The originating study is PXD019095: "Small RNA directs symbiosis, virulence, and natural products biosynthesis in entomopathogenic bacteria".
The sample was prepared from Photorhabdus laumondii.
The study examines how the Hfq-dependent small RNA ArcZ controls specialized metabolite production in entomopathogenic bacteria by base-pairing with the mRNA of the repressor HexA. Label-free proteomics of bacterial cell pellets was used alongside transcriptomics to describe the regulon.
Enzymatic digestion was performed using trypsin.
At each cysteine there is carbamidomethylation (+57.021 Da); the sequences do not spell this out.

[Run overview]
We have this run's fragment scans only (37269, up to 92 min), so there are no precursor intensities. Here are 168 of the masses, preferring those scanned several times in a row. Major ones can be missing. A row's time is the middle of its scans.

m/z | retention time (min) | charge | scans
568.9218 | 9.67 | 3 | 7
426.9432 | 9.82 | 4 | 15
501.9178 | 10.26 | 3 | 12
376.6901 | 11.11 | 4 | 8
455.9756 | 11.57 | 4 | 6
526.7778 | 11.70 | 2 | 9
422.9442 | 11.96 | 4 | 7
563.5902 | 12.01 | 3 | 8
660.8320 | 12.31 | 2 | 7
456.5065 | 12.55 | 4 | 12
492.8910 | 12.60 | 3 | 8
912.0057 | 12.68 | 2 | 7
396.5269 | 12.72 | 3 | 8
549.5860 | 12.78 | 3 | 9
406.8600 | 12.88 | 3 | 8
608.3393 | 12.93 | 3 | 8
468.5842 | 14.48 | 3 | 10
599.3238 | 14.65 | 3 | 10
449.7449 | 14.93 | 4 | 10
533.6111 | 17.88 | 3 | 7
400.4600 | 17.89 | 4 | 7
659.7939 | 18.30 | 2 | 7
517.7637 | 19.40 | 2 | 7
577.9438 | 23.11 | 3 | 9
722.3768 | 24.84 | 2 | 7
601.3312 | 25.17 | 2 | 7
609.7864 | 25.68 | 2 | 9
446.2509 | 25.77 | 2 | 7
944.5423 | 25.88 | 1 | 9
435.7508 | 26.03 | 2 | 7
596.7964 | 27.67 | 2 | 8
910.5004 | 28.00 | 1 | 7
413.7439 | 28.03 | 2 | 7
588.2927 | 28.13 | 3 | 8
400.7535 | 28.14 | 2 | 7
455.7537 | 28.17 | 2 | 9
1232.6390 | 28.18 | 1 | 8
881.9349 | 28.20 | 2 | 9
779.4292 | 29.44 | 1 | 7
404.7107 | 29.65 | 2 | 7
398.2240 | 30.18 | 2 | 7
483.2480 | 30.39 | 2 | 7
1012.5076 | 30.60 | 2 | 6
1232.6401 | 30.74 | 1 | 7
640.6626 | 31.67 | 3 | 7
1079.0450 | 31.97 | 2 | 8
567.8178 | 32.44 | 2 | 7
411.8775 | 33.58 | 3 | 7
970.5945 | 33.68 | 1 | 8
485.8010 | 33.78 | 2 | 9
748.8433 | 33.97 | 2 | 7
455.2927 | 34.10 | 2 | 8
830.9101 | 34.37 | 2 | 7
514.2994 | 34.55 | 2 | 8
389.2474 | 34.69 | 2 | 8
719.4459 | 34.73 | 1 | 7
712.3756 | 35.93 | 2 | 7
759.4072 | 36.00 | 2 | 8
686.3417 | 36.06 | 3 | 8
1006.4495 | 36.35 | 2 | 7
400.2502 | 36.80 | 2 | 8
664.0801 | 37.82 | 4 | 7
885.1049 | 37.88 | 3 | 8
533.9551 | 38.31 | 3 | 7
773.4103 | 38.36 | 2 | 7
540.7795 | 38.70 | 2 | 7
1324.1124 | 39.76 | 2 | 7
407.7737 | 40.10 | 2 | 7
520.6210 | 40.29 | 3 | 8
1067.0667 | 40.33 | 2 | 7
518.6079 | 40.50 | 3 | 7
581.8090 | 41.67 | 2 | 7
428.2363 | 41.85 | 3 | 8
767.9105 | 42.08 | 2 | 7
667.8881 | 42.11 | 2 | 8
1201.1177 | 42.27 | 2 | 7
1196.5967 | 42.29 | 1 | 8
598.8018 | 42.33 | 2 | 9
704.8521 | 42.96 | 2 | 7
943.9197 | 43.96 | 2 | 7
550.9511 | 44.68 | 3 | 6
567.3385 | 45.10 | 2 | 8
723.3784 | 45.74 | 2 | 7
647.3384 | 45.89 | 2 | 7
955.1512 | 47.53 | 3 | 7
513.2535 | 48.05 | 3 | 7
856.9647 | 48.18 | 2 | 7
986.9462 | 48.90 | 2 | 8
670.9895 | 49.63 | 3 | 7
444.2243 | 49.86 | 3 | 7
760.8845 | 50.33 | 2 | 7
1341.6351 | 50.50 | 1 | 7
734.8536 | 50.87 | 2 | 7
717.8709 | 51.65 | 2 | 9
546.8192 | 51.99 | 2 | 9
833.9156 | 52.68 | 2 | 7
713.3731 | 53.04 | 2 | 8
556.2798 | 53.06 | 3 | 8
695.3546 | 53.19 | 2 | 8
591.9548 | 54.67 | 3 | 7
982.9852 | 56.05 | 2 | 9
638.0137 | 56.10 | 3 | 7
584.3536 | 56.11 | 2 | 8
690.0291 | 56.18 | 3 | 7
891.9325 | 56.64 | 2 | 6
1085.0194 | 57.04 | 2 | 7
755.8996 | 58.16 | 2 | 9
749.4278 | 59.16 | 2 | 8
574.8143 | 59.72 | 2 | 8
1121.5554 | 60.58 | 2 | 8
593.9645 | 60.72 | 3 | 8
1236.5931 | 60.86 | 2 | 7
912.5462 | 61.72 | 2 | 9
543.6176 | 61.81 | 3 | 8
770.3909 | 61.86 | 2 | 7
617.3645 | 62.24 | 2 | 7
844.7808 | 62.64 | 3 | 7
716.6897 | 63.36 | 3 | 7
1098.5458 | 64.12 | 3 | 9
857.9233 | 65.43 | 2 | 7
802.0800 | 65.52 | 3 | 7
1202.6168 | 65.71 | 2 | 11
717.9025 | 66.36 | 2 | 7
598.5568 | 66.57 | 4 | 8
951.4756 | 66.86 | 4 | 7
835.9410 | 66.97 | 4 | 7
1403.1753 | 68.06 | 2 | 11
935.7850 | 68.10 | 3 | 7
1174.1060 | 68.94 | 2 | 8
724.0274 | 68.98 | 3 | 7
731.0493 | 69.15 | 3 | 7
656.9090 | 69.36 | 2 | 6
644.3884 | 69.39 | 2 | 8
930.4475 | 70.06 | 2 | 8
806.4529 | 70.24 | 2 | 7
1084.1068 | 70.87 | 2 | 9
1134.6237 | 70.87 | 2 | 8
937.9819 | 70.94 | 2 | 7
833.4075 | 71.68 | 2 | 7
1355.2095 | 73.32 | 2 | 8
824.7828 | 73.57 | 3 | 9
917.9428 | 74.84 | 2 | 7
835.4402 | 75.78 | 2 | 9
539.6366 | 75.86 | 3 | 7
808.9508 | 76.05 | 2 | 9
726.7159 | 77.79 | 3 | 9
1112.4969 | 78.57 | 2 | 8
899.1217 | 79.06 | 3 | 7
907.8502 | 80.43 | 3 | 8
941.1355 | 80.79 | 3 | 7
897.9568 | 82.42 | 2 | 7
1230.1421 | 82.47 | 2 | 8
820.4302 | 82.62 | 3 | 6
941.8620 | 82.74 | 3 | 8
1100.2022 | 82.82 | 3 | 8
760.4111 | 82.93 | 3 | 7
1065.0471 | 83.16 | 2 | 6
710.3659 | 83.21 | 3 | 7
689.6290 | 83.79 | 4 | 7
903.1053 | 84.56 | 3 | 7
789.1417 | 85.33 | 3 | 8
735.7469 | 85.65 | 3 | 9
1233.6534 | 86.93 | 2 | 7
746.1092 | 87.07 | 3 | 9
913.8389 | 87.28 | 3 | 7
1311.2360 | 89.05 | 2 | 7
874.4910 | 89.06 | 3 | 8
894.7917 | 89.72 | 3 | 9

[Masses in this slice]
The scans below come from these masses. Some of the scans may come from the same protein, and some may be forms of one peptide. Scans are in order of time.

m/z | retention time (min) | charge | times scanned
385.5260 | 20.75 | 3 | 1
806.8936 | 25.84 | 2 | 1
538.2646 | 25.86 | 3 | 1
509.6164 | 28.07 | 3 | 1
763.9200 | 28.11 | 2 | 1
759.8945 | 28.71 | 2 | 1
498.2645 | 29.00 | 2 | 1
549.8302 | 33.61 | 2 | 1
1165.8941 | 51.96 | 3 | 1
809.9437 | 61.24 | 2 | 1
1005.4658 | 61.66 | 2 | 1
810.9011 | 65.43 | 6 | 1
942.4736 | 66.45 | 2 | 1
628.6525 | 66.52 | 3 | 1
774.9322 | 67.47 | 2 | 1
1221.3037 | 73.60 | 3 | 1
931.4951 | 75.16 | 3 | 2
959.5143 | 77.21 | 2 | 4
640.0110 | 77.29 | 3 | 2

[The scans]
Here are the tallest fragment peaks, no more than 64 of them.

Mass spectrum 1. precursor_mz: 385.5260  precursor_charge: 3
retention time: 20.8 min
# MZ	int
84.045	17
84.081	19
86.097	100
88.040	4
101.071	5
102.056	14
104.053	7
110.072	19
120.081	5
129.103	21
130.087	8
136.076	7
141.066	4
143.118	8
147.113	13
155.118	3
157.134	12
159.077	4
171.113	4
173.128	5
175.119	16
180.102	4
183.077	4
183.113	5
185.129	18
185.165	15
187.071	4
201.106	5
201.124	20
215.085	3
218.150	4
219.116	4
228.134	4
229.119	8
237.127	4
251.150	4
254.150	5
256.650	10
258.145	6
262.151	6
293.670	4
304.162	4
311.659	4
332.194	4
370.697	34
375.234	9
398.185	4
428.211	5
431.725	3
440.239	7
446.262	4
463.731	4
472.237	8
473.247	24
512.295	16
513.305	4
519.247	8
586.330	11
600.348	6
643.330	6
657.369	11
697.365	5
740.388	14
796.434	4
Peaks accounted for: [(175.119, "y1 +R"), (262.151, "y2 +S"), (375.234, "y3 +I"), (512.295, "y4 +H"), (256.650, "y4++"), (643.330, "y5 +M"), (740.388, "y6 +P"), (370.697, "y6++"), (428.211, "y7++ +D"), (463.731, "y8++ +A"), (229.119, "b2 +VE"), (519.247, "y9-H2O++"), (201.124, "a2"), (159.077, "int(AD-CO)"), (187.071, "int(AD)"), (251.150, "int(HI)"), (84.045, "Imm-E-H2O"), (86.097, "Imm-L/I"), (88.040, "Imm-D"), (102.056, "Imm-E"), (104.053, "Imm-M"), (110.072, "Imm-H"), (513.305, "y4 isotope")]
Match: VEADPMHISR
Estimated probability: 99%

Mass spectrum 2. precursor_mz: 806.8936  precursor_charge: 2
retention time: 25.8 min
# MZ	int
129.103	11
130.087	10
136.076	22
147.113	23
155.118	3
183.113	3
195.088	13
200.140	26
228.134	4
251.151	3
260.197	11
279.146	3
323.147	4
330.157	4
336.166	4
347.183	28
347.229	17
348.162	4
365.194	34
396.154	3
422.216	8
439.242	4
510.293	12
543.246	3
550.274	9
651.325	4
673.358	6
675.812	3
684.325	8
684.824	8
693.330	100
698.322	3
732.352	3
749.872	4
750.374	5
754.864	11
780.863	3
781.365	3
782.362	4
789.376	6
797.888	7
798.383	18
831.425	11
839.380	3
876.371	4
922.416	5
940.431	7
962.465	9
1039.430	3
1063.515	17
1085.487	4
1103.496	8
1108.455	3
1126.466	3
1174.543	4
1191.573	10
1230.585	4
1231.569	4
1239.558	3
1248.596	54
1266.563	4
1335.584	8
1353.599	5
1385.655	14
Peaks accounted for: [(147.113, "y1 +K"), (260.197, "y2 +I"), (347.229, "y3 +S"), (510.293, "y4 +Y"), (673.358, "y5 +Y"), (831.425, "y7 +GT"), (962.465, "y8 +M"), (1063.515, "y9 +T"), (1191.573, "y10 +Q"), (1248.596, "y11 +G"), (1385.655, "y12 +H"), (693.330, "y12++"), (749.872, "y13++ +I"), (228.134, "b2 +NI"), (365.194, "b3 +H"), (422.216, "b4 +G"), (550.274, "b5 +Q"), (651.325, "b6 +T"), (782.362, "b7 +M"), (839.380, "b8 +G"), (940.431, "b9 +T"), (1103.496, "b10 +Y"), (1266.563, "b11 +Y"), (1353.599, "b12 +S"), (129.103, "y1-H2O"), (130.087, "y1-NH3"), (1174.543, "y10-NH3"), (1230.585, "y11-H2O"), (1231.569, "y11-NH3"), (684.325, "y12-H2O++"), (684.824, "y12-NH3++"), (347.183, "b3-H2O"), (922.416, "b9-H2O"), (1085.487, "b10-H2O"), (543.246, "b10-H2O++"), (1335.584, "b12-H2O"), (200.140, "a2"), (797.888, "prec-H2O++"), (798.383, "prec-NH3++"), (195.088, "int(HG)"), (251.151, "int(IH)"), (323.147, "int(HGQ)"), (136.076, "Imm-Y"), (750.374, "y13++ isotope")]
Match: NIHGQTMGTYYSIK
Estimated probability: 99%

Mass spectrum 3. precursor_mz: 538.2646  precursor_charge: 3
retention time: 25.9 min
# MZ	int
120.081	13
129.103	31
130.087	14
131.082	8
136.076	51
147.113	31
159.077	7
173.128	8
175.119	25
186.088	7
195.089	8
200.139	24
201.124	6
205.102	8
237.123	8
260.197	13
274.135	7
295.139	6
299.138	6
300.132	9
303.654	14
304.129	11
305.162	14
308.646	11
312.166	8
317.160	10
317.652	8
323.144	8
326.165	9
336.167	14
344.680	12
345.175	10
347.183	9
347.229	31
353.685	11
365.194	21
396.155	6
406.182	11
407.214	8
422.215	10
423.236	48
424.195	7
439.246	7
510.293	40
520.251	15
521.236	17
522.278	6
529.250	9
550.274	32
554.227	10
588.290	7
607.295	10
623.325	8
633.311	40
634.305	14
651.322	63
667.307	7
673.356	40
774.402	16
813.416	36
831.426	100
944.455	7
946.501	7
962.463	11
Same neutral mass as scan 2, at another charge and at about the same time. Shared peaks include scan 2's b6, y1, y2, y3, y4, y5, y7 and y8.
Peaks accounted for: [(147.113, "y1 +K"), (260.197, "y2 +I"), (347.229, "y3 +S"), (510.293, "y4 +Y"), (673.356, "y5 +Y"), (774.402, "y6 +T"), (831.426, "y7 +G"), (962.463, "y8 +M"), (365.194, "b3 +NIH"), (422.215, "b4 +G"), (550.274, "b5 +Q"), (651.322, "b6 +T"), (326.165, "b6++"), (129.103, "y1-H2O"), (130.087, "y1-NH3"), (813.416, "y7-H2O"), (407.214, "y7-H2O++"), (944.455, "y8-H2O"), (347.183, "b3-H2O"), (633.311, "b6-H2O"), (317.160, "b6-H2O++"), (317.652, "b6-NH3++"), (200.139, "a2"), (522.278, "a5"), (623.325, "a6"), (131.082, "int(GT-CO)"), (159.077, "int(GT)"), (173.128, "int(SI-CO)"), (186.088, "int(GQ)"), (195.089, "int(HG)"), (201.124, "int(SI)"), (323.144, "int(HGQ)"), (424.195, "int(HGQT)"), (136.076, "Imm-Y"), (634.305, "b6-H2O isotope")]
Match: NIHGQTMGTYYSIK
Estimated probability: 99%

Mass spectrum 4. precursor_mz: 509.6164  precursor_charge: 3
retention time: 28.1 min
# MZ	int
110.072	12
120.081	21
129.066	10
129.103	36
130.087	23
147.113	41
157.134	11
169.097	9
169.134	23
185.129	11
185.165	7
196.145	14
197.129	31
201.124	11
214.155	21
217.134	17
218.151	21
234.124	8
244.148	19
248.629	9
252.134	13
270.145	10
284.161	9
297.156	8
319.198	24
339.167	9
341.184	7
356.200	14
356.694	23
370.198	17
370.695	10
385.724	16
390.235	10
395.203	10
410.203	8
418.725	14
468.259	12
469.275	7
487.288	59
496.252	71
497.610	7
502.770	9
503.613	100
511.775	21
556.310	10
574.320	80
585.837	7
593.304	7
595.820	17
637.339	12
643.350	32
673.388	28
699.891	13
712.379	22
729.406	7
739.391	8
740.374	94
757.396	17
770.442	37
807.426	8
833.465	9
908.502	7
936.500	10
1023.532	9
Peaks accounted for: [(147.113, "y1 +K"), (218.151, "y2 +A"), (319.198, "y3 +T"), (390.235, "y4 +A"), (487.288, "y5 +P"), (244.148, "y5++"), (574.320, "y6 +S"), (673.388, "y7 +V"), (770.442, "y8 +P"), (385.724, "y8++"), (585.837, "y11++ +RPF"), (643.350, "y12++ +D"), (699.891, "y13++ +I"), (757.396, "b6"), (129.103, "y1-H2O"), (130.087, "y1-NH3"), (201.124, "y2-NH3"), (469.275, "y5-H2O"), (556.310, "y6-H2O"), (339.167, "b3-H2O"), (496.252, "b4-NH3"), (248.629, "b4-NH3++"), (593.304, "b5-NH3"), (297.156, "b5-NH3++"), (739.391, "b6-H2O"), (740.374, "b6-NH3"), (370.198, "b6-H2O++"), (370.695, "b6-NH3++"), (418.725, "b7-H2O++"), (936.500, "b8-NH3"), (468.259, "b8-H2O++"), (1023.532, "b9-NH3"), (511.775, "b9-H2O++"), (595.820, "b11-H2O++"), (214.155, "a2"), (729.406, "a6"), (503.613, "prec-H2O+++"), (169.097, "int(PA)"), (169.134, "int(PV-CO)"), (197.129, "int(PV)"), (252.134, "int(PAT-H2O)"), (270.145, "int(PAT)"), (284.161, "int(PVS)"), (341.184, "int(PATA)"), (120.081, "Imm-F")]
Match: QIDRPFPVSPATAK
Estimated probability: 99%

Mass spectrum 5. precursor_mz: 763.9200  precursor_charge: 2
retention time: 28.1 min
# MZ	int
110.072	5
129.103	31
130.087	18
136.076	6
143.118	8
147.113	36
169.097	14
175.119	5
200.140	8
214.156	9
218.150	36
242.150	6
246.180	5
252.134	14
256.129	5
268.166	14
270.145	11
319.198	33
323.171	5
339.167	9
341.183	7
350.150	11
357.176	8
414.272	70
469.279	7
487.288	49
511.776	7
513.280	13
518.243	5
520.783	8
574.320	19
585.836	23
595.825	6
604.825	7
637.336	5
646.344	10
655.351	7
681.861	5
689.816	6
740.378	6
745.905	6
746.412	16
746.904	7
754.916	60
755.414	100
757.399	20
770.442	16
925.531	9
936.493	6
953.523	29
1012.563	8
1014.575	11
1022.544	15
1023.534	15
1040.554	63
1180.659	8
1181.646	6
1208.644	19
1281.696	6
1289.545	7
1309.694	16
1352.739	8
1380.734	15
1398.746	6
Same neutral mass as scan 4, in a different charge state and at about the same time. The peaks in common include that scan's b6, y1, y2, y3, y5, y6, y8 and y11++.
Peaks accounted for: [(147.113, "y1 +K"), (218.150, "y2 +A"), (319.198, "y3 +T"), (487.288, "y5 +PA"), (574.320, "y6 +S"), (770.442, "y8 +PV"), (585.836, "y11++ +RPF"), (242.150, "b2 +QI"), (357.176, "b3 +D"), (513.280, "b4 +R"), (757.399, "b6 +PF"), (953.523, "b8 +PV"), (1040.554, "b9 +S"), (520.783, "b9++"), (1208.644, "b11 +PA"), (604.825, "b11++"), (1309.694, "b12 +T"), (655.351, "b12++"), (1380.734, "b13 +A"), (129.103, "y1-H2O"), (130.087, "y1-NH3"), (200.140, "y2-H2O"), (469.279, "y5-H2O"), (339.167, "b3-H2O"), (740.378, "b6-NH3"), (936.493, "b8-NH3"), (1022.544, "b9-H2O"), (1023.534, "b9-NH3"), (511.776, "b9-H2O++"), (595.825, "b11-H2O++"), (646.344, "b12-H2O++"), (681.861, "b13-H2O++"), (214.156, "a2"), (925.531, "a8"), (1012.563, "a9"), (1180.659, "a11"), (1281.696, "a12"), (1352.739, "a13"), (754.916, "prec-H2O++"), (755.414, "prec-NH3++"), (169.097, "int(PA)"), (252.134, "int(PAT-H2O)"), (256.129, "int(SPA)"), (270.145, "int(PAT)"), (341.183, "int(PATA)"), (1181.646, "a11 isotope")]
Match: QIDRPFPVSPATAK
Estimated probability: 99%

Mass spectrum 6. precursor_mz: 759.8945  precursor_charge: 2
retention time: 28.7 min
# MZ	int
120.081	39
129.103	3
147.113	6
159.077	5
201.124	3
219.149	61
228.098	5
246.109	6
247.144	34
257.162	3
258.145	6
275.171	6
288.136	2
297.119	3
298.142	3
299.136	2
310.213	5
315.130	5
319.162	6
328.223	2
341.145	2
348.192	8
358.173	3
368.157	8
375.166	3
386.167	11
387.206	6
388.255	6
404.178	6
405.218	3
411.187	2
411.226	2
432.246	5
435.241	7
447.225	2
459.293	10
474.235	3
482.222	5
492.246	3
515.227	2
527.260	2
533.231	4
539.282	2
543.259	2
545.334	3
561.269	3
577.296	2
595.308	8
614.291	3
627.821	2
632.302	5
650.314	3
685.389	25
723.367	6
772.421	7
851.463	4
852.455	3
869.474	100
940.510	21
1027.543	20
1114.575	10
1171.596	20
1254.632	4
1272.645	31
Peaks accounted for: [(147.113, "y1 +K"), (275.171, "y2 +Q"), (388.255, "y3 +L"), (459.293, "y4 +A"), (685.389, "y6 +PE"), (772.421, "y7 +S"), (869.474, "y8 +P"), (435.241, "y8++"), (940.510, "y9 +A"), (1027.543, "y10 +S"), (1114.575, "y11 +S"), (1171.596, "y12 +G"), (1272.645, "y13 +T"), (247.144, "b2 +FV"), (348.192, "b3 +T"), (405.218, "b4 +G"), (492.246, "b5 +S"), (650.314, "b7 +SA"), (129.103, "y1-H2O"), (257.162, "y2-H2O"), (258.145, "y2-NH3"), (851.463, "y8-H2O"), (852.455, "y8-NH3"), (577.296, "y12-H2O++"), (1254.632, "y13-H2O"), (627.821, "y13-H2O++"), (387.206, "b4-H2O"), (474.235, "b5-H2O"), (561.269, "b6-H2O"), (632.302, "b7-H2O"), (219.149, "a2"), (159.077, "int(TG)"), (201.124, "int(VT)"), (228.098, "int(TGS-H2O)"), (246.109, "int(TGS)"), (298.142, "int(PEA)"), (411.187, "int(PSPE)"), (411.226, "int(PEAL)"), (482.222, "int(PSPEA)"), (539.282, "int(PEALQ)"), (595.308, "int(PSPEAL)"), (120.081, "Imm-F")]
Match: FVTGSSAPSPEALQK
Estimated probability: 99%

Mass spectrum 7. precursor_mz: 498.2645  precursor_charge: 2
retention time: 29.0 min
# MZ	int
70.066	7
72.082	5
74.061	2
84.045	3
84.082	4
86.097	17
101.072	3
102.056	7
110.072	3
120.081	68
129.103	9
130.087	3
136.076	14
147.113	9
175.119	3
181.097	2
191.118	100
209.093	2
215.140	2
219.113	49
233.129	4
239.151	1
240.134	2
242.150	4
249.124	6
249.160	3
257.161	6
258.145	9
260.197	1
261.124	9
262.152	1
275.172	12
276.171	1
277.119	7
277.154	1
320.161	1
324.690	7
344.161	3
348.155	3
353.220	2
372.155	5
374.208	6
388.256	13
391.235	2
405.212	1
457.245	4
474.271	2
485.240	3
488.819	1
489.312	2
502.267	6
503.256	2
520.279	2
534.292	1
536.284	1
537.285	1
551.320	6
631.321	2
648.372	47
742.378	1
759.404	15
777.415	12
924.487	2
Peaks accounted for: [(147.113, "y1 +K"), (275.172, "y2 +Q"), (388.256, "y3 +L"), (551.320, "y4 +Y"), (648.372, "y5 +P"), (324.690, "y5++"), (777.415, "y6 +E"), (924.487, "y7 +F"), (219.113, "b2 +AF"), (348.155, "b3 +E"), (129.103, "y1-H2O"), (130.087, "y1-NH3"), (257.161, "y2-H2O"), (258.145, "y2-NH3"), (534.292, "y4-NH3"), (759.404, "y6-H2O"), (191.118, "a2"), (320.161, "a3"), (233.129, "int(PY-CO)"), (242.150, "int(LQ)"), (249.124, "int(FE-CO)"), (249.160, "int(YL-CO)"), (261.124, "int(PY)"), (277.119, "int(FE)"), (277.154, "int(YL)"), (374.208, "int(PYL)"), (405.212, "int(YLQ)"), (502.267, "int(PYLQ)"), (503.256, "int(EPYL)"), (70.066, "Imm-P"), (84.045, "Imm-E-H2O"), (84.082, "Imm-K-NH3"), (86.097, "Imm-L/I"), (101.072, "Imm-Q"), (102.056, "Imm-E"), (120.081, "Imm-F"), (136.076, "Imm-Y"), (276.171, "y2 isotope")]
Match: AFEPYLQK
Estimated probability: 99%

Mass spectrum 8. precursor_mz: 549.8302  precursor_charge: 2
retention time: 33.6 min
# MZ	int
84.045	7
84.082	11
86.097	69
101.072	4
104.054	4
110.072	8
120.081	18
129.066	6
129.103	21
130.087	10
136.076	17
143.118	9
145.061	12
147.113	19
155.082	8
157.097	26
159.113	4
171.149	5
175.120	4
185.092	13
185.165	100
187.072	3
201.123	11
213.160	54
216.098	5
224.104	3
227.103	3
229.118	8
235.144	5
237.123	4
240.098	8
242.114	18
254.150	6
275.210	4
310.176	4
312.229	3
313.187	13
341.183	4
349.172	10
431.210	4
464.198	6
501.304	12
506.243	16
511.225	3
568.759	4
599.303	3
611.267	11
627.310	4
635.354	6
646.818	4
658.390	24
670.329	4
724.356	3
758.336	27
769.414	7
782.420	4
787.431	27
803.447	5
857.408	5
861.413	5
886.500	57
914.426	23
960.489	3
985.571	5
Peaks accounted for: [(147.113, "y1 +K"), (658.390, "y6"), (787.431, "y7 +E"), (886.500, "y8 +V"), (985.571, "y9 +V"), (213.160, "b2 +LV"), (312.229, "b3 +V"), (129.103, "y1-H2O"), (130.087, "y1-NH3"), (185.165, "a2"), (187.072, "int(EG)"), (201.123, "int(VE-CO)"), (229.118, "int(VE)"), (84.045, "Imm-E-H2O"), (84.082, "Imm-K-NH3"), (86.097, "Imm-L/I")]
Match: LVVEGNNLIK
Estimated probability: 99%
Likely interfering peptide: SPGVFFDSDK, charge 2, m/z 549.76; its peaks: b2 185.092, b3 242.114, b4 341.183, y3 349.172, y4 464.198, y5 611.267, y6 758.336, y7 857.408, y8 914.426

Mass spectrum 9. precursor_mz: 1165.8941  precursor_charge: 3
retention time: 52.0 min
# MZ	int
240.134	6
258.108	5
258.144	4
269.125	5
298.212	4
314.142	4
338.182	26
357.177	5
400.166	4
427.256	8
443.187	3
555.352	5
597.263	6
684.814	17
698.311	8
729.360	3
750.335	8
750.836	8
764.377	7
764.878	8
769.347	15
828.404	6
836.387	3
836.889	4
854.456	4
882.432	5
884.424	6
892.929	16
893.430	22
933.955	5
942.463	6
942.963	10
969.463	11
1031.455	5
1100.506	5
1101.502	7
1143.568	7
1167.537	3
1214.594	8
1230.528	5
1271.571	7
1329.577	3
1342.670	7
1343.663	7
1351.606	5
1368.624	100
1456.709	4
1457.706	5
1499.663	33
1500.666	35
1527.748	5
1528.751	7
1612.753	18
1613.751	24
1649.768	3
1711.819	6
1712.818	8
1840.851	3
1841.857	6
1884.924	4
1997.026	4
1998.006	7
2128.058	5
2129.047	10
Peaks accounted for: [(338.182, "y2 +YR"), (597.263, "y5 +SGD"), (698.311, "y6 +T"), (769.347, "y7 +A"), (882.432, "y8 +I"), (969.463, "y9 +S"), (1100.506, "y10 +M"), (1271.571, "y12 +GN"), (1368.624, "y13 +P"), (684.814, "y13++"), (1499.663, "y14 +M"), (750.335, "y14++"), (1612.753, "y15 +I"), (1711.819, "y16 +V"), (1840.851, "y17 +E"), (298.212, "b3 +IAI"), (427.256, "b4 +E"), (555.352, "b5 +K"), (854.456, "b8 +PSD"), (1143.568, "b11 +TGM"), (1342.670, "b13 +AQ"), (1456.709, "b14 +N"), (1527.748, "b15 +A"), (764.377, "b15++"), (828.404, "b16++ +Q"), (892.929, "b17++ +E"), (942.463, "b18++ +V"), (2128.058, "b20 +IM"), (1351.606, "y13-NH3"), (933.955, "b18-NH3++"), (240.134, "int(EK-H2O)"), (258.108, "int(QE)"), (258.144, "int(EK)"), (269.125, "int(PGN)"), (314.142, "int(AQN)"), (357.177, "int(QEV)"), (400.166, "int(MPGN)"), (443.187, "int(NAQE)"), (750.836, "y14++ isotope"), (764.878, "b15++ isotope"), (893.430, "b17++ isotope"), (942.963, "b18++ isotope"), (1101.502, "y10 isotope"), (1343.663, "b13 isotope"), (1457.706, "b14 isotope"), (1500.666, "y14 isotope"), (1528.751, "b15 isotope"), (1613.751, "y15 isotope"), (1712.818, "y16 isotope"), (1841.857, "y17 isotope"), (2129.047, "b20 isotope")]
Match: IAIEKPSDTGMAQNAQEVIMPGNMSIATSGDYR
Estimated probability: 99%

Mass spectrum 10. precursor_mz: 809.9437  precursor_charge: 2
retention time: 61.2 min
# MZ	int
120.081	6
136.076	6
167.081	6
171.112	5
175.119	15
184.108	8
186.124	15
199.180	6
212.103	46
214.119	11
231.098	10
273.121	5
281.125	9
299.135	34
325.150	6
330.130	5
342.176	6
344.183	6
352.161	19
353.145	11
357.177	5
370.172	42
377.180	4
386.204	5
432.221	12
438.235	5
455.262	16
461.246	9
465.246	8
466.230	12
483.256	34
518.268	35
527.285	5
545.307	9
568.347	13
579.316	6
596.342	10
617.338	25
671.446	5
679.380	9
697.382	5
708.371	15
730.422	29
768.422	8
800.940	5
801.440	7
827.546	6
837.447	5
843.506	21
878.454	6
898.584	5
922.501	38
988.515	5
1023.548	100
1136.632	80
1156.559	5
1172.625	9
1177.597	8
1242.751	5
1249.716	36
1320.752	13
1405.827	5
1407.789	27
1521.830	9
Peaks accounted for: -
Match: no confident match

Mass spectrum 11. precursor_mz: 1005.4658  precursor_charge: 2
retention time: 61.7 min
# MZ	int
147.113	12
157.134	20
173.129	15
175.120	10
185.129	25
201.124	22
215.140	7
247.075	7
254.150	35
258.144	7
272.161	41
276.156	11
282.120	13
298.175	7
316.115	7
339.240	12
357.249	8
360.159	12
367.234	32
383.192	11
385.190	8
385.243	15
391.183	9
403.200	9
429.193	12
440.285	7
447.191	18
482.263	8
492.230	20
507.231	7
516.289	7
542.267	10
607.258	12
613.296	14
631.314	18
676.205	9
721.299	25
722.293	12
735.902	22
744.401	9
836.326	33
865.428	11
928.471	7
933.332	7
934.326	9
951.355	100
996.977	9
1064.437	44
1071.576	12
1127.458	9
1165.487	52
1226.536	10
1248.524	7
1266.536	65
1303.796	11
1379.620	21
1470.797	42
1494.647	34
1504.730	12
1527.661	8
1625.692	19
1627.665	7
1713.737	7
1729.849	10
Peaks accounted for: -
Match: unidentified

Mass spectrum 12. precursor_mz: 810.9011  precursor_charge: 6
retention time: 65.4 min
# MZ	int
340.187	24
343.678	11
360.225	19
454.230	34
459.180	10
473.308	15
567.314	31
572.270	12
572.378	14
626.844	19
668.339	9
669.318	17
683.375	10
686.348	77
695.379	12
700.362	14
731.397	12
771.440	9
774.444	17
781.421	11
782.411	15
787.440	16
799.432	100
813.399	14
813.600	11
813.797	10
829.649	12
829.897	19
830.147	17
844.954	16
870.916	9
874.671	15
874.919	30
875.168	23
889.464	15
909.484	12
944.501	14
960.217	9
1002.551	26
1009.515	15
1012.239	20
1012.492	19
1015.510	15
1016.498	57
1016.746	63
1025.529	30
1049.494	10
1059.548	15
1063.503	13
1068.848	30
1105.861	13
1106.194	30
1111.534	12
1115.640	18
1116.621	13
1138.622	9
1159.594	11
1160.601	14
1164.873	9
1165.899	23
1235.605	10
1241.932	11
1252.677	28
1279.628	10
Peaks accounted for: -
Match: no reliable match

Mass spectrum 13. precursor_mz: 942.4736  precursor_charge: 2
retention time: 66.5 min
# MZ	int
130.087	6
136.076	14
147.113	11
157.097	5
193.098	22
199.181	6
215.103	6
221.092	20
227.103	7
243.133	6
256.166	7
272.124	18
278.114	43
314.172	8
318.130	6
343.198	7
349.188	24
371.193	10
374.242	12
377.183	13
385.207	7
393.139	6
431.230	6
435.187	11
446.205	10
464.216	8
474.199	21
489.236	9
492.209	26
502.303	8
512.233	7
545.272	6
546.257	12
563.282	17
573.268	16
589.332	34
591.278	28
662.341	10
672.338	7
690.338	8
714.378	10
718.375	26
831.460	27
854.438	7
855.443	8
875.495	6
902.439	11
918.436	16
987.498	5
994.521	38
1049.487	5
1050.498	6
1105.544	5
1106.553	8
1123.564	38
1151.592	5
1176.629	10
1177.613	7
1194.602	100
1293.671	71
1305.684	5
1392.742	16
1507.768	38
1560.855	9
Peaks accounted for: [(147.113, "y1 +K"), (374.242, "y3 +NI"), (502.303, "y4 +Q"), (589.332, "y5 +S"), (718.375, "y6 +E"), (831.460, "y7 +L"), (994.521, "y8 +Y"), (1123.564, "y9 +E"), (1194.602, "y10 +A"), (1293.671, "y11 +V"), (1392.742, "y12 +V"), (1507.768, "y13 +D"), (221.092, "b2 +GY"), (278.114, "b3 +G"), (377.183, "b4 +V"), (492.209, "b5 +D"), (591.278, "b6 +V"), (130.087, "y1-NH3"), (474.199, "b5-H2O"), (573.268, "b6-H2O"), (672.338, "b7-H2O"), (193.098, "a2"), (349.188, "a4"), (464.216, "a5"), (563.282, "a6"), (157.097, "int(GV)"), (215.103, "int(VD)"), (243.133, "int(LE)"), (272.124, "int(GVD)"), (314.172, "int(VDV)"), (371.193, "int(GVDV)"), (385.207, "int(DVVA)"), (435.187, "int(YGVD)"), (136.076, "Imm-Y")]
Match: GYGVDVVAEYLESQNIK
Estimated probability: 99%

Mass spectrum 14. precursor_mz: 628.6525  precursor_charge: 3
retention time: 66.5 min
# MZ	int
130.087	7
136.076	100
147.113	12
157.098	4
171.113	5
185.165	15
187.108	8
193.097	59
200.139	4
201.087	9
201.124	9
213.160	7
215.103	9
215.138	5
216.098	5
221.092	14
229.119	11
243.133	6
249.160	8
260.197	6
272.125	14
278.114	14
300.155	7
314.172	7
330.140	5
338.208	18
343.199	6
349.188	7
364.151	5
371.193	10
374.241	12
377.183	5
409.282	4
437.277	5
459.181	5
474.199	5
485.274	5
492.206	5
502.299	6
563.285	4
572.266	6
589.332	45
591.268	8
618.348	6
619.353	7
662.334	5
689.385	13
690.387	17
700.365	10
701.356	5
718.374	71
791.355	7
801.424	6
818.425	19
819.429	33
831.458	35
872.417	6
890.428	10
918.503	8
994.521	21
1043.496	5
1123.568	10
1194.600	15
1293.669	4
The same neutral mass as scan 13, in a different charge state and at about the same time. The peaks in common include scan 13's y4, y5, y6, y7, y8, y9, y10 and y11.
Peaks accounted for: [(147.113, "y1 +K"), (260.197, "y2 +I"), (374.241, "y3 +N"), (502.299, "y4 +Q"), (589.332, "y5 +S"), (718.374, "y6 +E"), (831.458, "y7 +L"), (994.521, "y8 +Y"), (1123.568, "y9 +E"), (1194.600, "y10 +A"), (1293.669, "y11 +V"), (221.092, "b2 +GY"), (278.114, "b3 +G"), (377.183, "b4 +V"), (492.206, "b5 +D"), (890.428, "b9"), (130.087, "y1-NH3"), (485.274, "y4-NH3"), (700.365, "y6-H2O"), (474.199, "b5-H2O"), (872.417, "b9-H2O"), (193.097, "a2"), (349.188, "a4"), (157.098, "int(GV)"), (171.113, "int(VA)"), (187.108, "int(VD-CO)"), (201.087, "int(AE)"), (215.103, "int(VD)"), (215.138, "int(LE-CO)"), (216.098, "int(SQ)"), (243.133, "int(LE)"), (272.125, "int(GVD)"), (300.155, "int(VAE)"), (314.172, "int(VDV)"), (330.140, "int(SQN)"), (364.151, "int(AEY)"), (371.193, "int(GVDV)"), (459.181, "int(ESQN)"), (136.076, "Imm-Y")]
Match: GYGVDVVAEYLESQNIK
Estimated probability: 99%

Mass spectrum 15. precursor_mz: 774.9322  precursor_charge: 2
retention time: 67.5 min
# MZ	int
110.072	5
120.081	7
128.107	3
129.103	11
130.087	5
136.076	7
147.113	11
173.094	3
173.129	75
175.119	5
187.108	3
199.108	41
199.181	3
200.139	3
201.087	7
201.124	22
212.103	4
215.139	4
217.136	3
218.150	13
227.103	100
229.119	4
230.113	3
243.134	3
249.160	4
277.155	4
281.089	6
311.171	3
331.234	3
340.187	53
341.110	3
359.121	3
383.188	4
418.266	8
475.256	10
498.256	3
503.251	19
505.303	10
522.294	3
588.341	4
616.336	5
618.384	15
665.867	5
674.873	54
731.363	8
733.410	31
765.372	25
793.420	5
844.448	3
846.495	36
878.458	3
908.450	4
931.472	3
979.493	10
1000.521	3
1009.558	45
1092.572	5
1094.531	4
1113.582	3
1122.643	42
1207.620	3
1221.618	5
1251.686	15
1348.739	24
Peaks accounted for: [(147.113, "y1 +K"), (218.150, "y2 +A"), (331.234, "y3 +I"), (418.266, "y4 +S"), (505.303, "y5 +S"), (618.384, "y6 +L"), (733.410, "y7 +D"), (846.495, "y8 +I"), (1009.558, "y9 +Y"), (1122.643, "y10 +L"), (1251.686, "y11 +E"), (1348.739, "y12 +P"), (674.873, "y12++"), (201.124, "b2 +TV"), (931.472, "b8"), (129.103, "y1-H2O"), (130.087, "y1-NH3"), (200.139, "y2-H2O"), (665.867, "y12-H2O++"), (522.294, "b5-H2O"), (1113.582, "b10-H2O"), (173.129, "a2"), (199.108, "int(PE-CO)"), (215.139, "int(EL-CO)"), (227.103, "int(PE)"), (229.119, "int(ID)"), (243.134, "int(EL)"), (249.160, "int(LY-CO)"), (277.155, "int(LY)"), (340.187, "int(PEL)"), (503.251, "int(PELY)"), (616.336, "int(PELYI)"), (731.363, "int(PELYID)"), (136.076, "Imm-Y")]
Match: TVPELYIDLSSIAK
Estimated probability: 99%

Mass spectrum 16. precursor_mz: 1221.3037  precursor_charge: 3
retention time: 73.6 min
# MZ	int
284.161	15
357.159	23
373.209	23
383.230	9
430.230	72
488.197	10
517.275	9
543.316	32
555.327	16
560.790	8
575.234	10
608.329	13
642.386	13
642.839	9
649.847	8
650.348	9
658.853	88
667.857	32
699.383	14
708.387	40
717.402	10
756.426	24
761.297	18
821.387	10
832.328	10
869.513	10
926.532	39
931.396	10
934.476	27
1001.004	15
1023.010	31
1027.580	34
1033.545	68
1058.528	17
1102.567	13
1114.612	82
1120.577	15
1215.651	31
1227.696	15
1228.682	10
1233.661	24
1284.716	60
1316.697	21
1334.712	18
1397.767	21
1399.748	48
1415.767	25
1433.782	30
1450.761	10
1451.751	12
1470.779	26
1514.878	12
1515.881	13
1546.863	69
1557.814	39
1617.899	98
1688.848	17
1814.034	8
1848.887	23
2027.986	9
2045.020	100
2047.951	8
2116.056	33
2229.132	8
Peaks accounted for: [(373.209, "y3 +PEK"), (430.230, "y4 +G"), (543.316, "y5 +L"), (642.386, "y6 +V"), (756.426, "y7 +N"), (869.513, "y8 +L"), (926.532, "y9 +G"), (1027.580, "y10 +T"), (1114.612, "y11 +S"), (1227.696, "y12 +L"), (1284.716, "y13 +G"), (1399.748, "y14 +D"), (1470.779, "y15 +A"), (1557.814, "y16 +S"), (1688.848, "y17 +M"), (1848.887, "y18 +C"), (2045.020, "y20 +PV"), (1023.010, "y20++"), (2116.056, "y21 +A"), (1058.528, "y21++"), (2229.132, "y22 +I"), (821.387, "b8"), (934.476, "b9 +L"), (1033.545, "b10 +V"), (517.275, "b10++"), (1120.577, "b11 +S"), (560.790, "b11++"), (1233.661, "b12 +I"), (1334.712, "b13 +T"), (667.857, "b13++"), (1433.782, "b14 +V"), (1546.863, "b15 +I"), (1617.899, "b16 +A"), (1814.034, "b18 +PV"), (2027.986, "y20-NH3"), (1102.567, "b11-H2O"), (608.329, "b12-H2O++"), (1316.697, "b13-H2O"), (658.853, "b13-H2O++"), (1415.767, "b14-H2O"), (708.387, "b14-H2O++"), (357.159, "int(PVC)"), (488.197, "int(PVCM)"), (575.234, "int(PVCMS)"), (1228.682, "y12 isotope")]
Match: TGNPISHNLVSITVIAPVCMSADGLSTGLNVLGPEK
Estimated probability: 99%

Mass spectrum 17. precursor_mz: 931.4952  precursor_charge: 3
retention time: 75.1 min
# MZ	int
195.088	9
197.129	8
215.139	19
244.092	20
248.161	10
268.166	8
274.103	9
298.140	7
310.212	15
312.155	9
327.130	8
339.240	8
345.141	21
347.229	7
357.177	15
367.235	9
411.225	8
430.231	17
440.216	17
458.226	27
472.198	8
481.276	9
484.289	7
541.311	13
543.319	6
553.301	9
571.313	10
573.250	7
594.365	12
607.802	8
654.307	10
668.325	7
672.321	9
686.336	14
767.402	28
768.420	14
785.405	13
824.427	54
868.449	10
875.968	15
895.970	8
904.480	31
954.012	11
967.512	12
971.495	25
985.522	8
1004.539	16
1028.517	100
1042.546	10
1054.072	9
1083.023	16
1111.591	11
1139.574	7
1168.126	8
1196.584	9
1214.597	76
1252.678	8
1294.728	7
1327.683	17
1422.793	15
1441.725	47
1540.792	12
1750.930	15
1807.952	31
Peaks accounted for: [(248.161, "y2 +TK"), (347.229, "y3 +V"), (484.289, "y4 +H"), (541.311, "y5 +G"), (767.402, "y7 +PE"), (824.427, "y8 +G"), (971.495, "y9 +F"), (1028.517, "y10 +G"), (1214.597, "y11 +W"), (607.802, "y11++"), (1327.683, "y12 +L"), (1441.725, "y13 +N"), (1540.792, "y14 +V"), (1750.930, "y16 +PL"), (875.968, "y16++"), (1807.952, "y17 +G"), (904.480, "y17++"), (954.012, "y18++ +V"), (1004.539, "y19++ +T"), (1054.072, "y20++ +V"), (1111.591, "y21++ +D"), (1168.126, "y22++ +L"), (215.139, "b2 +LT"), (458.226, "b5 +DGA"), (571.313, "b6 +L"), (686.336, "b7 +D"), (785.405, "b8 +V"), (985.522, "b10 +TV"), (1042.546, "b11 +G"), (1252.678, "b13 +PL"), (1196.584, "y11-H2O"), (895.970, "y17-NH3++"), (197.129, "b2-H2O"), (312.155, "b3-H2O"), (440.216, "b5-H2O"), (553.301, "b6-H2O"), (668.325, "b7-H2O"), (868.449, "b9-H2O"), (967.512, "b10-H2O"), (430.231, "a5"), (543.319, "a6"), (195.088, "int(GH)"), (244.092, "int(DGA)"), (268.166, "int(GPL)"), (274.103, "int(TDG)"), (310.212, "int(PLV)"), (345.141, "int(TDGA)"), (357.177, "int(DGAL)"), (367.235, "int(VGPL)")]
Match: LTDGALDVTVGPLVNLWGFGPEGHVTK
Estimated probability: 99%

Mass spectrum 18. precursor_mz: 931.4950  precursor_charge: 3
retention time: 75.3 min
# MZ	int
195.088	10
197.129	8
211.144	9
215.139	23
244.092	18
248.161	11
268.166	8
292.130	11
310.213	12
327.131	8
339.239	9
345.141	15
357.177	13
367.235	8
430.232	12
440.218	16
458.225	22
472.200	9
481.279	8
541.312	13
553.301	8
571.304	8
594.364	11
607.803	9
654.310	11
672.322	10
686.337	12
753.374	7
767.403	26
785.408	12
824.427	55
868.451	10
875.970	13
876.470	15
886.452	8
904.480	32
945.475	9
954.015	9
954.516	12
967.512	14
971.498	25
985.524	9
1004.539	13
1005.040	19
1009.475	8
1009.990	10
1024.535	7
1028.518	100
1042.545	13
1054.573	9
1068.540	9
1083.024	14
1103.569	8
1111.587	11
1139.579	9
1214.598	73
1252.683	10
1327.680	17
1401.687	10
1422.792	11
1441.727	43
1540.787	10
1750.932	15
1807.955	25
Same precursor as scan 17 and at about the same time. Shared peaks include scan 17's y14, y16, y16++, y17, y17++, y18++, y19++ and y21++.
Peaks accounted for: [(248.161, "y2 +TK"), (541.312, "y5 +GHV"), (767.403, "y7 +PE"), (824.427, "y8 +G"), (971.498, "y9 +F"), (1028.518, "y10 +G"), (1214.598, "y11 +W"), (607.803, "y11++"), (1327.680, "y12 +L"), (1441.727, "y13 +N"), (1540.787, "y14 +V"), (1750.932, "y16 +PL"), (875.970, "y16++"), (1807.955, "y17 +G"), (904.480, "y17++"), (954.015, "y18++ +V"), (1004.539, "y19++ +T"), (1111.587, "y21++ +DV"), (215.139, "b2 +LT"), (458.225, "b5 +DGA"), (571.304, "b6 +L"), (686.337, "b7 +D"), (785.408, "b8 +V"), (886.452, "b9 +T"), (985.524, "b10 +V"), (1042.545, "b11 +G"), (1252.683, "b13 +PL"), (197.129, "b2-H2O"), (440.218, "b5-H2O"), (553.301, "b6-H2O"), (868.451, "b9-H2O"), (967.512, "b10-H2O"), (1024.535, "b11-H2O"), (430.232, "a5"), (195.088, "int(GH)"), (211.144, "int(PL)"), (244.092, "int(DGA)"), (268.166, "int(GPL)"), (310.213, "int(PLV)"), (345.141, "int(TDGA)"), (357.177, "int(DGAL)"), (367.235, "int(VGPL)"), (876.470, "y16++ isotope"), (954.516, "y18++ isotope"), (1005.040, "y19++ isotope")]
Match: LTDGALDVTVGPLVNLWGFGPEGHVTK
Estimated probability: 99%

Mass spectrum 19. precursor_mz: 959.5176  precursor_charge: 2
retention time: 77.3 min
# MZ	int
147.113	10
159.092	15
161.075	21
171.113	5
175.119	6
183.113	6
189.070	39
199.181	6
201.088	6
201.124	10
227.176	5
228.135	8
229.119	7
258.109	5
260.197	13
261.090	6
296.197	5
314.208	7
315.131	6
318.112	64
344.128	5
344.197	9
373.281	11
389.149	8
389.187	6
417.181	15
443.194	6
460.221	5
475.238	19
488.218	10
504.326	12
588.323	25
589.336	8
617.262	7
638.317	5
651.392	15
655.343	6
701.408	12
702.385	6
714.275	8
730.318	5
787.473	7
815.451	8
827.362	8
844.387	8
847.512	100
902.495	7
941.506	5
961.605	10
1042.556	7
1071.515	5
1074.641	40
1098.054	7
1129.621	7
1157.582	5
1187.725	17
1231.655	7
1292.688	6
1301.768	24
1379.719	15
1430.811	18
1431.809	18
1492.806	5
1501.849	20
Peaks accounted for: [(147.113, "y1 +K"), (260.197, "y2 +I"), (373.281, "y3 +I"), (504.326, "y4 +M"), (651.392, "y5 +F"), (847.512, "y7 +PV"), (1074.641, "y9 +NI"), (1187.725, "y10 +L"), (1301.768, "y11 +N"), (1430.811, "y12 +E"), (1501.849, "y13 +A"), (189.070, "b2 +GM"), (318.112, "b3 +E"), (417.181, "b4 +V"), (488.218, "b5 +A"), (617.262, "b6 +E"), (844.387, "b8 +NL"), (1071.515, "b10 +NI"), (714.275, "b7-NH3"), (827.362, "b8-NH3"), (161.075, "a2"), (389.187, "a4"), (460.221, "a5"), (171.113, "int(VA)"), (199.181, "int(II-CO)"), (201.088, "int(AE)"), (201.124, "int(EV-CO)"), (227.176, "int(II)"), (228.135, "int(NL)"), (229.119, "int(EV)"), (261.090, "int(ME)"), (315.131, "int(AEN)"), (344.197, "int(PVF)"), (475.238, "int(PVFM)"), (588.323, "int(PVFMI)"), (701.408, "int(PVFMII)"), (589.336, "int(PVFMI) isotope"), (1431.809, "y12 isotope")]
Match: GMEVAENLNIPVFMIIK
Estimated probability: 99%
Likely interfering peptide: VDYQHSPWLASGWIVETAGDITHLDTPALDELQR, charge 4, m/z 959.23; its peaks: y1 175.119, b6 730.318, y8 941.506, y9 1042.556, y10 1157.582

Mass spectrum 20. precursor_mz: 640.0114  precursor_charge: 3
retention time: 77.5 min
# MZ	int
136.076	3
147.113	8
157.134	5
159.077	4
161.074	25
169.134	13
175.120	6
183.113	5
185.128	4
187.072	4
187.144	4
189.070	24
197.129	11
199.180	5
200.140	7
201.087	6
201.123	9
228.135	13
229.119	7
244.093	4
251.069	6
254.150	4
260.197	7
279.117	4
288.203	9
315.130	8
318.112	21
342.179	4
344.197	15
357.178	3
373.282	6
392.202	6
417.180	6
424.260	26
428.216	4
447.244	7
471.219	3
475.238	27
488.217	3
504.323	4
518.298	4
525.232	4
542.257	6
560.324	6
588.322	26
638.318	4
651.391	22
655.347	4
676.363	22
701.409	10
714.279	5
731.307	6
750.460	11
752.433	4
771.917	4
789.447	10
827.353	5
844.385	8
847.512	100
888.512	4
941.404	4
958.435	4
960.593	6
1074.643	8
Same neutral mass as scan 19, at another charge and at about the same time. Shared peaks include that scan's b8, y1, y2, y3, y4, y5, y7 and y9.
Peaks accounted for: [(147.113, "y1 +K"), (260.197, "y2 +I"), (373.282, "y3 +I"), (187.144, "y3++"), (504.323, "y4 +M"), (651.391, "y5 +F"), (750.460, "y6 +V"), (847.512, "y7 +P"), (424.260, "y7++"), (960.593, "y8 +I"), (1074.643, "y9 +N"), (189.070, "b2 +GM"), (318.112, "b3 +E"), (417.180, "b4 +V"), (488.217, "b5 +A"), (731.307, "b7 +EN"), (844.385, "b8 +L"), (958.435, "b9 +N"), (714.279, "b7-NH3"), (941.404, "b9-NH3"), (161.074, "a2"), (169.134, "int(PV-CO)"), (197.129, "int(PV)"), (200.140, "int(NL-CO)"), (201.087, "int(AE)"), (201.123, "int(EV-CO)"), (228.135, "int(NL)"), (229.119, "int(EV)"), (244.093, "int(EN)"), (279.117, "int(FM)"), (315.130, "int(AEN)"), (342.179, "int(NLN)"), (344.197, "int(PVF)"), (357.178, "int(ENL)"), (392.202, "int(FMI)"), (428.216, "int(AENL)"), (471.219, "int(ENLN)"), (475.238, "int(PVFM)"), (588.322, "int(PVFMI)"), (701.409, "int(PVFMII)")]
Match: GMEVAENLNIPVFMIIK
Estimated probability: 99%

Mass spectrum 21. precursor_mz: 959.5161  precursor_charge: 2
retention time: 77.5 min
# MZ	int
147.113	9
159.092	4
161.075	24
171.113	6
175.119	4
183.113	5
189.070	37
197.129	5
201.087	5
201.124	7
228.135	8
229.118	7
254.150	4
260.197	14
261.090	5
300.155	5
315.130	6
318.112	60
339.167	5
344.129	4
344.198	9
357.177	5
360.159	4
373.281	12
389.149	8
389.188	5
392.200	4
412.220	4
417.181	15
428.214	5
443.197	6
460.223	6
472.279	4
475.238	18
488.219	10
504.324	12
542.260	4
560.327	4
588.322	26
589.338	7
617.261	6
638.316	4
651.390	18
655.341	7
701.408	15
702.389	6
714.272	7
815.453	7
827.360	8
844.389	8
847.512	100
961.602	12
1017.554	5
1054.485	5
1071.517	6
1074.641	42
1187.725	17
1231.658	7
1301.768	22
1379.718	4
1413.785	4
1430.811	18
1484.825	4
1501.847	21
Same precursor as scan 19 and at about the same time. The peaks in common include scan 19's y4, y5, y7, y9, y10, y11, y12 and y13.
Peaks accounted for: [(147.113, "y1 +K"), (260.197, "y2 +I"), (373.281, "y3 +I"), (504.324, "y4 +M"), (651.390, "y5 +F"), (847.512, "y7 +PV"), (1074.641, "y9 +NI"), (1187.725, "y10 +L"), (1301.768, "y11 +N"), (1430.811, "y12 +E"), (1501.847, "y13 +A"), (189.070, "b2 +GM"), (318.112, "b3 +E"), (417.181, "b4 +V"), (488.219, "b5 +A"), (617.261, "b6 +E"), (844.389, "b8 +NL"), (1071.517, "b10 +NI"), (1413.785, "y12-NH3"), (1484.825, "y13-NH3"), (714.272, "b7-NH3"), (827.360, "b8-NH3"), (1054.485, "b10-NH3"), (161.075, "a2"), (389.188, "a4"), (460.223, "a5"), (171.113, "int(VA)"), (197.129, "int(PV)"), (201.087, "int(AE)"), (201.124, "int(EV-CO)"), (228.135, "int(NL)"), (229.118, "int(EV)"), (261.090, "int(ME)"), (300.155, "int(EVA)"), (315.130, "int(AEN)"), (339.167, "int(ENL-H2O)"), (344.198, "int(PVF)"), (357.177, "int(ENL)"), (360.159, "int(MEV)"), (392.200, "int(FMI)"), (428.214, "int(AENL)"), (475.238, "int(PVFM)"), (588.322, "int(PVFMI)"), (701.408, "int(PVFMII)")]
Match: GMEVAENLNIPVFMIIK
Estimated probability: 99%

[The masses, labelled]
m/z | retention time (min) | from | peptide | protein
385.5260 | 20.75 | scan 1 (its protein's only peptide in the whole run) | VEADPMHISR | Photorhabdus luminescens subsp. laumondii TTO1 complete genome segment 15/17 (Q7MZS2) (rests on one peptide)
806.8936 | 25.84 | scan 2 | NIHGQTMGTYYSIK | FAD:protein FMN transferase (A0A6L9JMA2)
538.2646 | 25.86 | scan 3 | NIHGQTMGTYYSIK | FAD:protein FMN transferase (A0A6L9JMA2)
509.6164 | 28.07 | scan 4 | QIDRPFPVSPATAK | FAD:protein FMN transferase (A0A6L9JMA2)
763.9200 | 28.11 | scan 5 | QIDRPFPVSPATAK | FAD:protein FMN transferase (A0A6L9JMA2)
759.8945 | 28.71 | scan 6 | FVTGSSAPSPEALQK | FAD:protein FMN transferase (A0A6L9JMA2)
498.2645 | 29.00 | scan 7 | AFEPYLQK | FAD:protein FMN transferase (A0A6L9JMA2)
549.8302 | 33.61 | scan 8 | LVVEGNNLIK | FAD:protein FMN transferase (A0A6L9JMA2)
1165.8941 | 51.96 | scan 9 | IAIEKPSDTGMAQNAQEVIMPGNMSIATSGDYR | FAD:protein FMN transferase (A0A6L9JMA2)
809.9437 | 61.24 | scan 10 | unassigned | -
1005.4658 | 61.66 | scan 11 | unassigned | -
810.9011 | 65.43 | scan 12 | unassigned | -
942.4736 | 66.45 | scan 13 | GYGVDVVAEYLESQNIK | FAD:protein FMN transferase (A0A6L9JMA2)
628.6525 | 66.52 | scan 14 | GYGVDVVAEYLESQNIK | FAD:protein FMN transferase (A0A6L9JMA2)
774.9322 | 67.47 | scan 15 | TVPELYIDLSSIAK | FAD:protein FMN transferase (A0A6L9JMA2)
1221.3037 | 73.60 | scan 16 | TGNPISHNLVSITVIAPVCMSADGLSTGLNVLGPEK | FAD:protein FMN transferase (A0A6L9JMA2)
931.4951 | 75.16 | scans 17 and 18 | LTDGALDVTVGPLVNLWGFGPEGHVTK | FAD:protein FMN transferase (A0A6L9JMA2)
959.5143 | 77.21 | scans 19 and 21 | GMEVAENLNIPVFMIIK | FAD:protein FMN transferase (A0A6L9JMA2)
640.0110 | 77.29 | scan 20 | GMEVAENLNIPVFMIIK | FAD:protein FMN transferase (A0A6L9JMA2)

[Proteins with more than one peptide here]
- Scans 2, 3, 4, 5, 6, 7, 8, 9, 13, 14, 15, 16, 17, 18, 19, 20 and 21: 11 peptides of FAD:protein FMN transferase (GPY51_14075, A0A6L9JMA2). These scans cover residues 28-56, 86-99, 110-136, 155-195, 219-251, 269-321 and 333-340 of its 342 residues.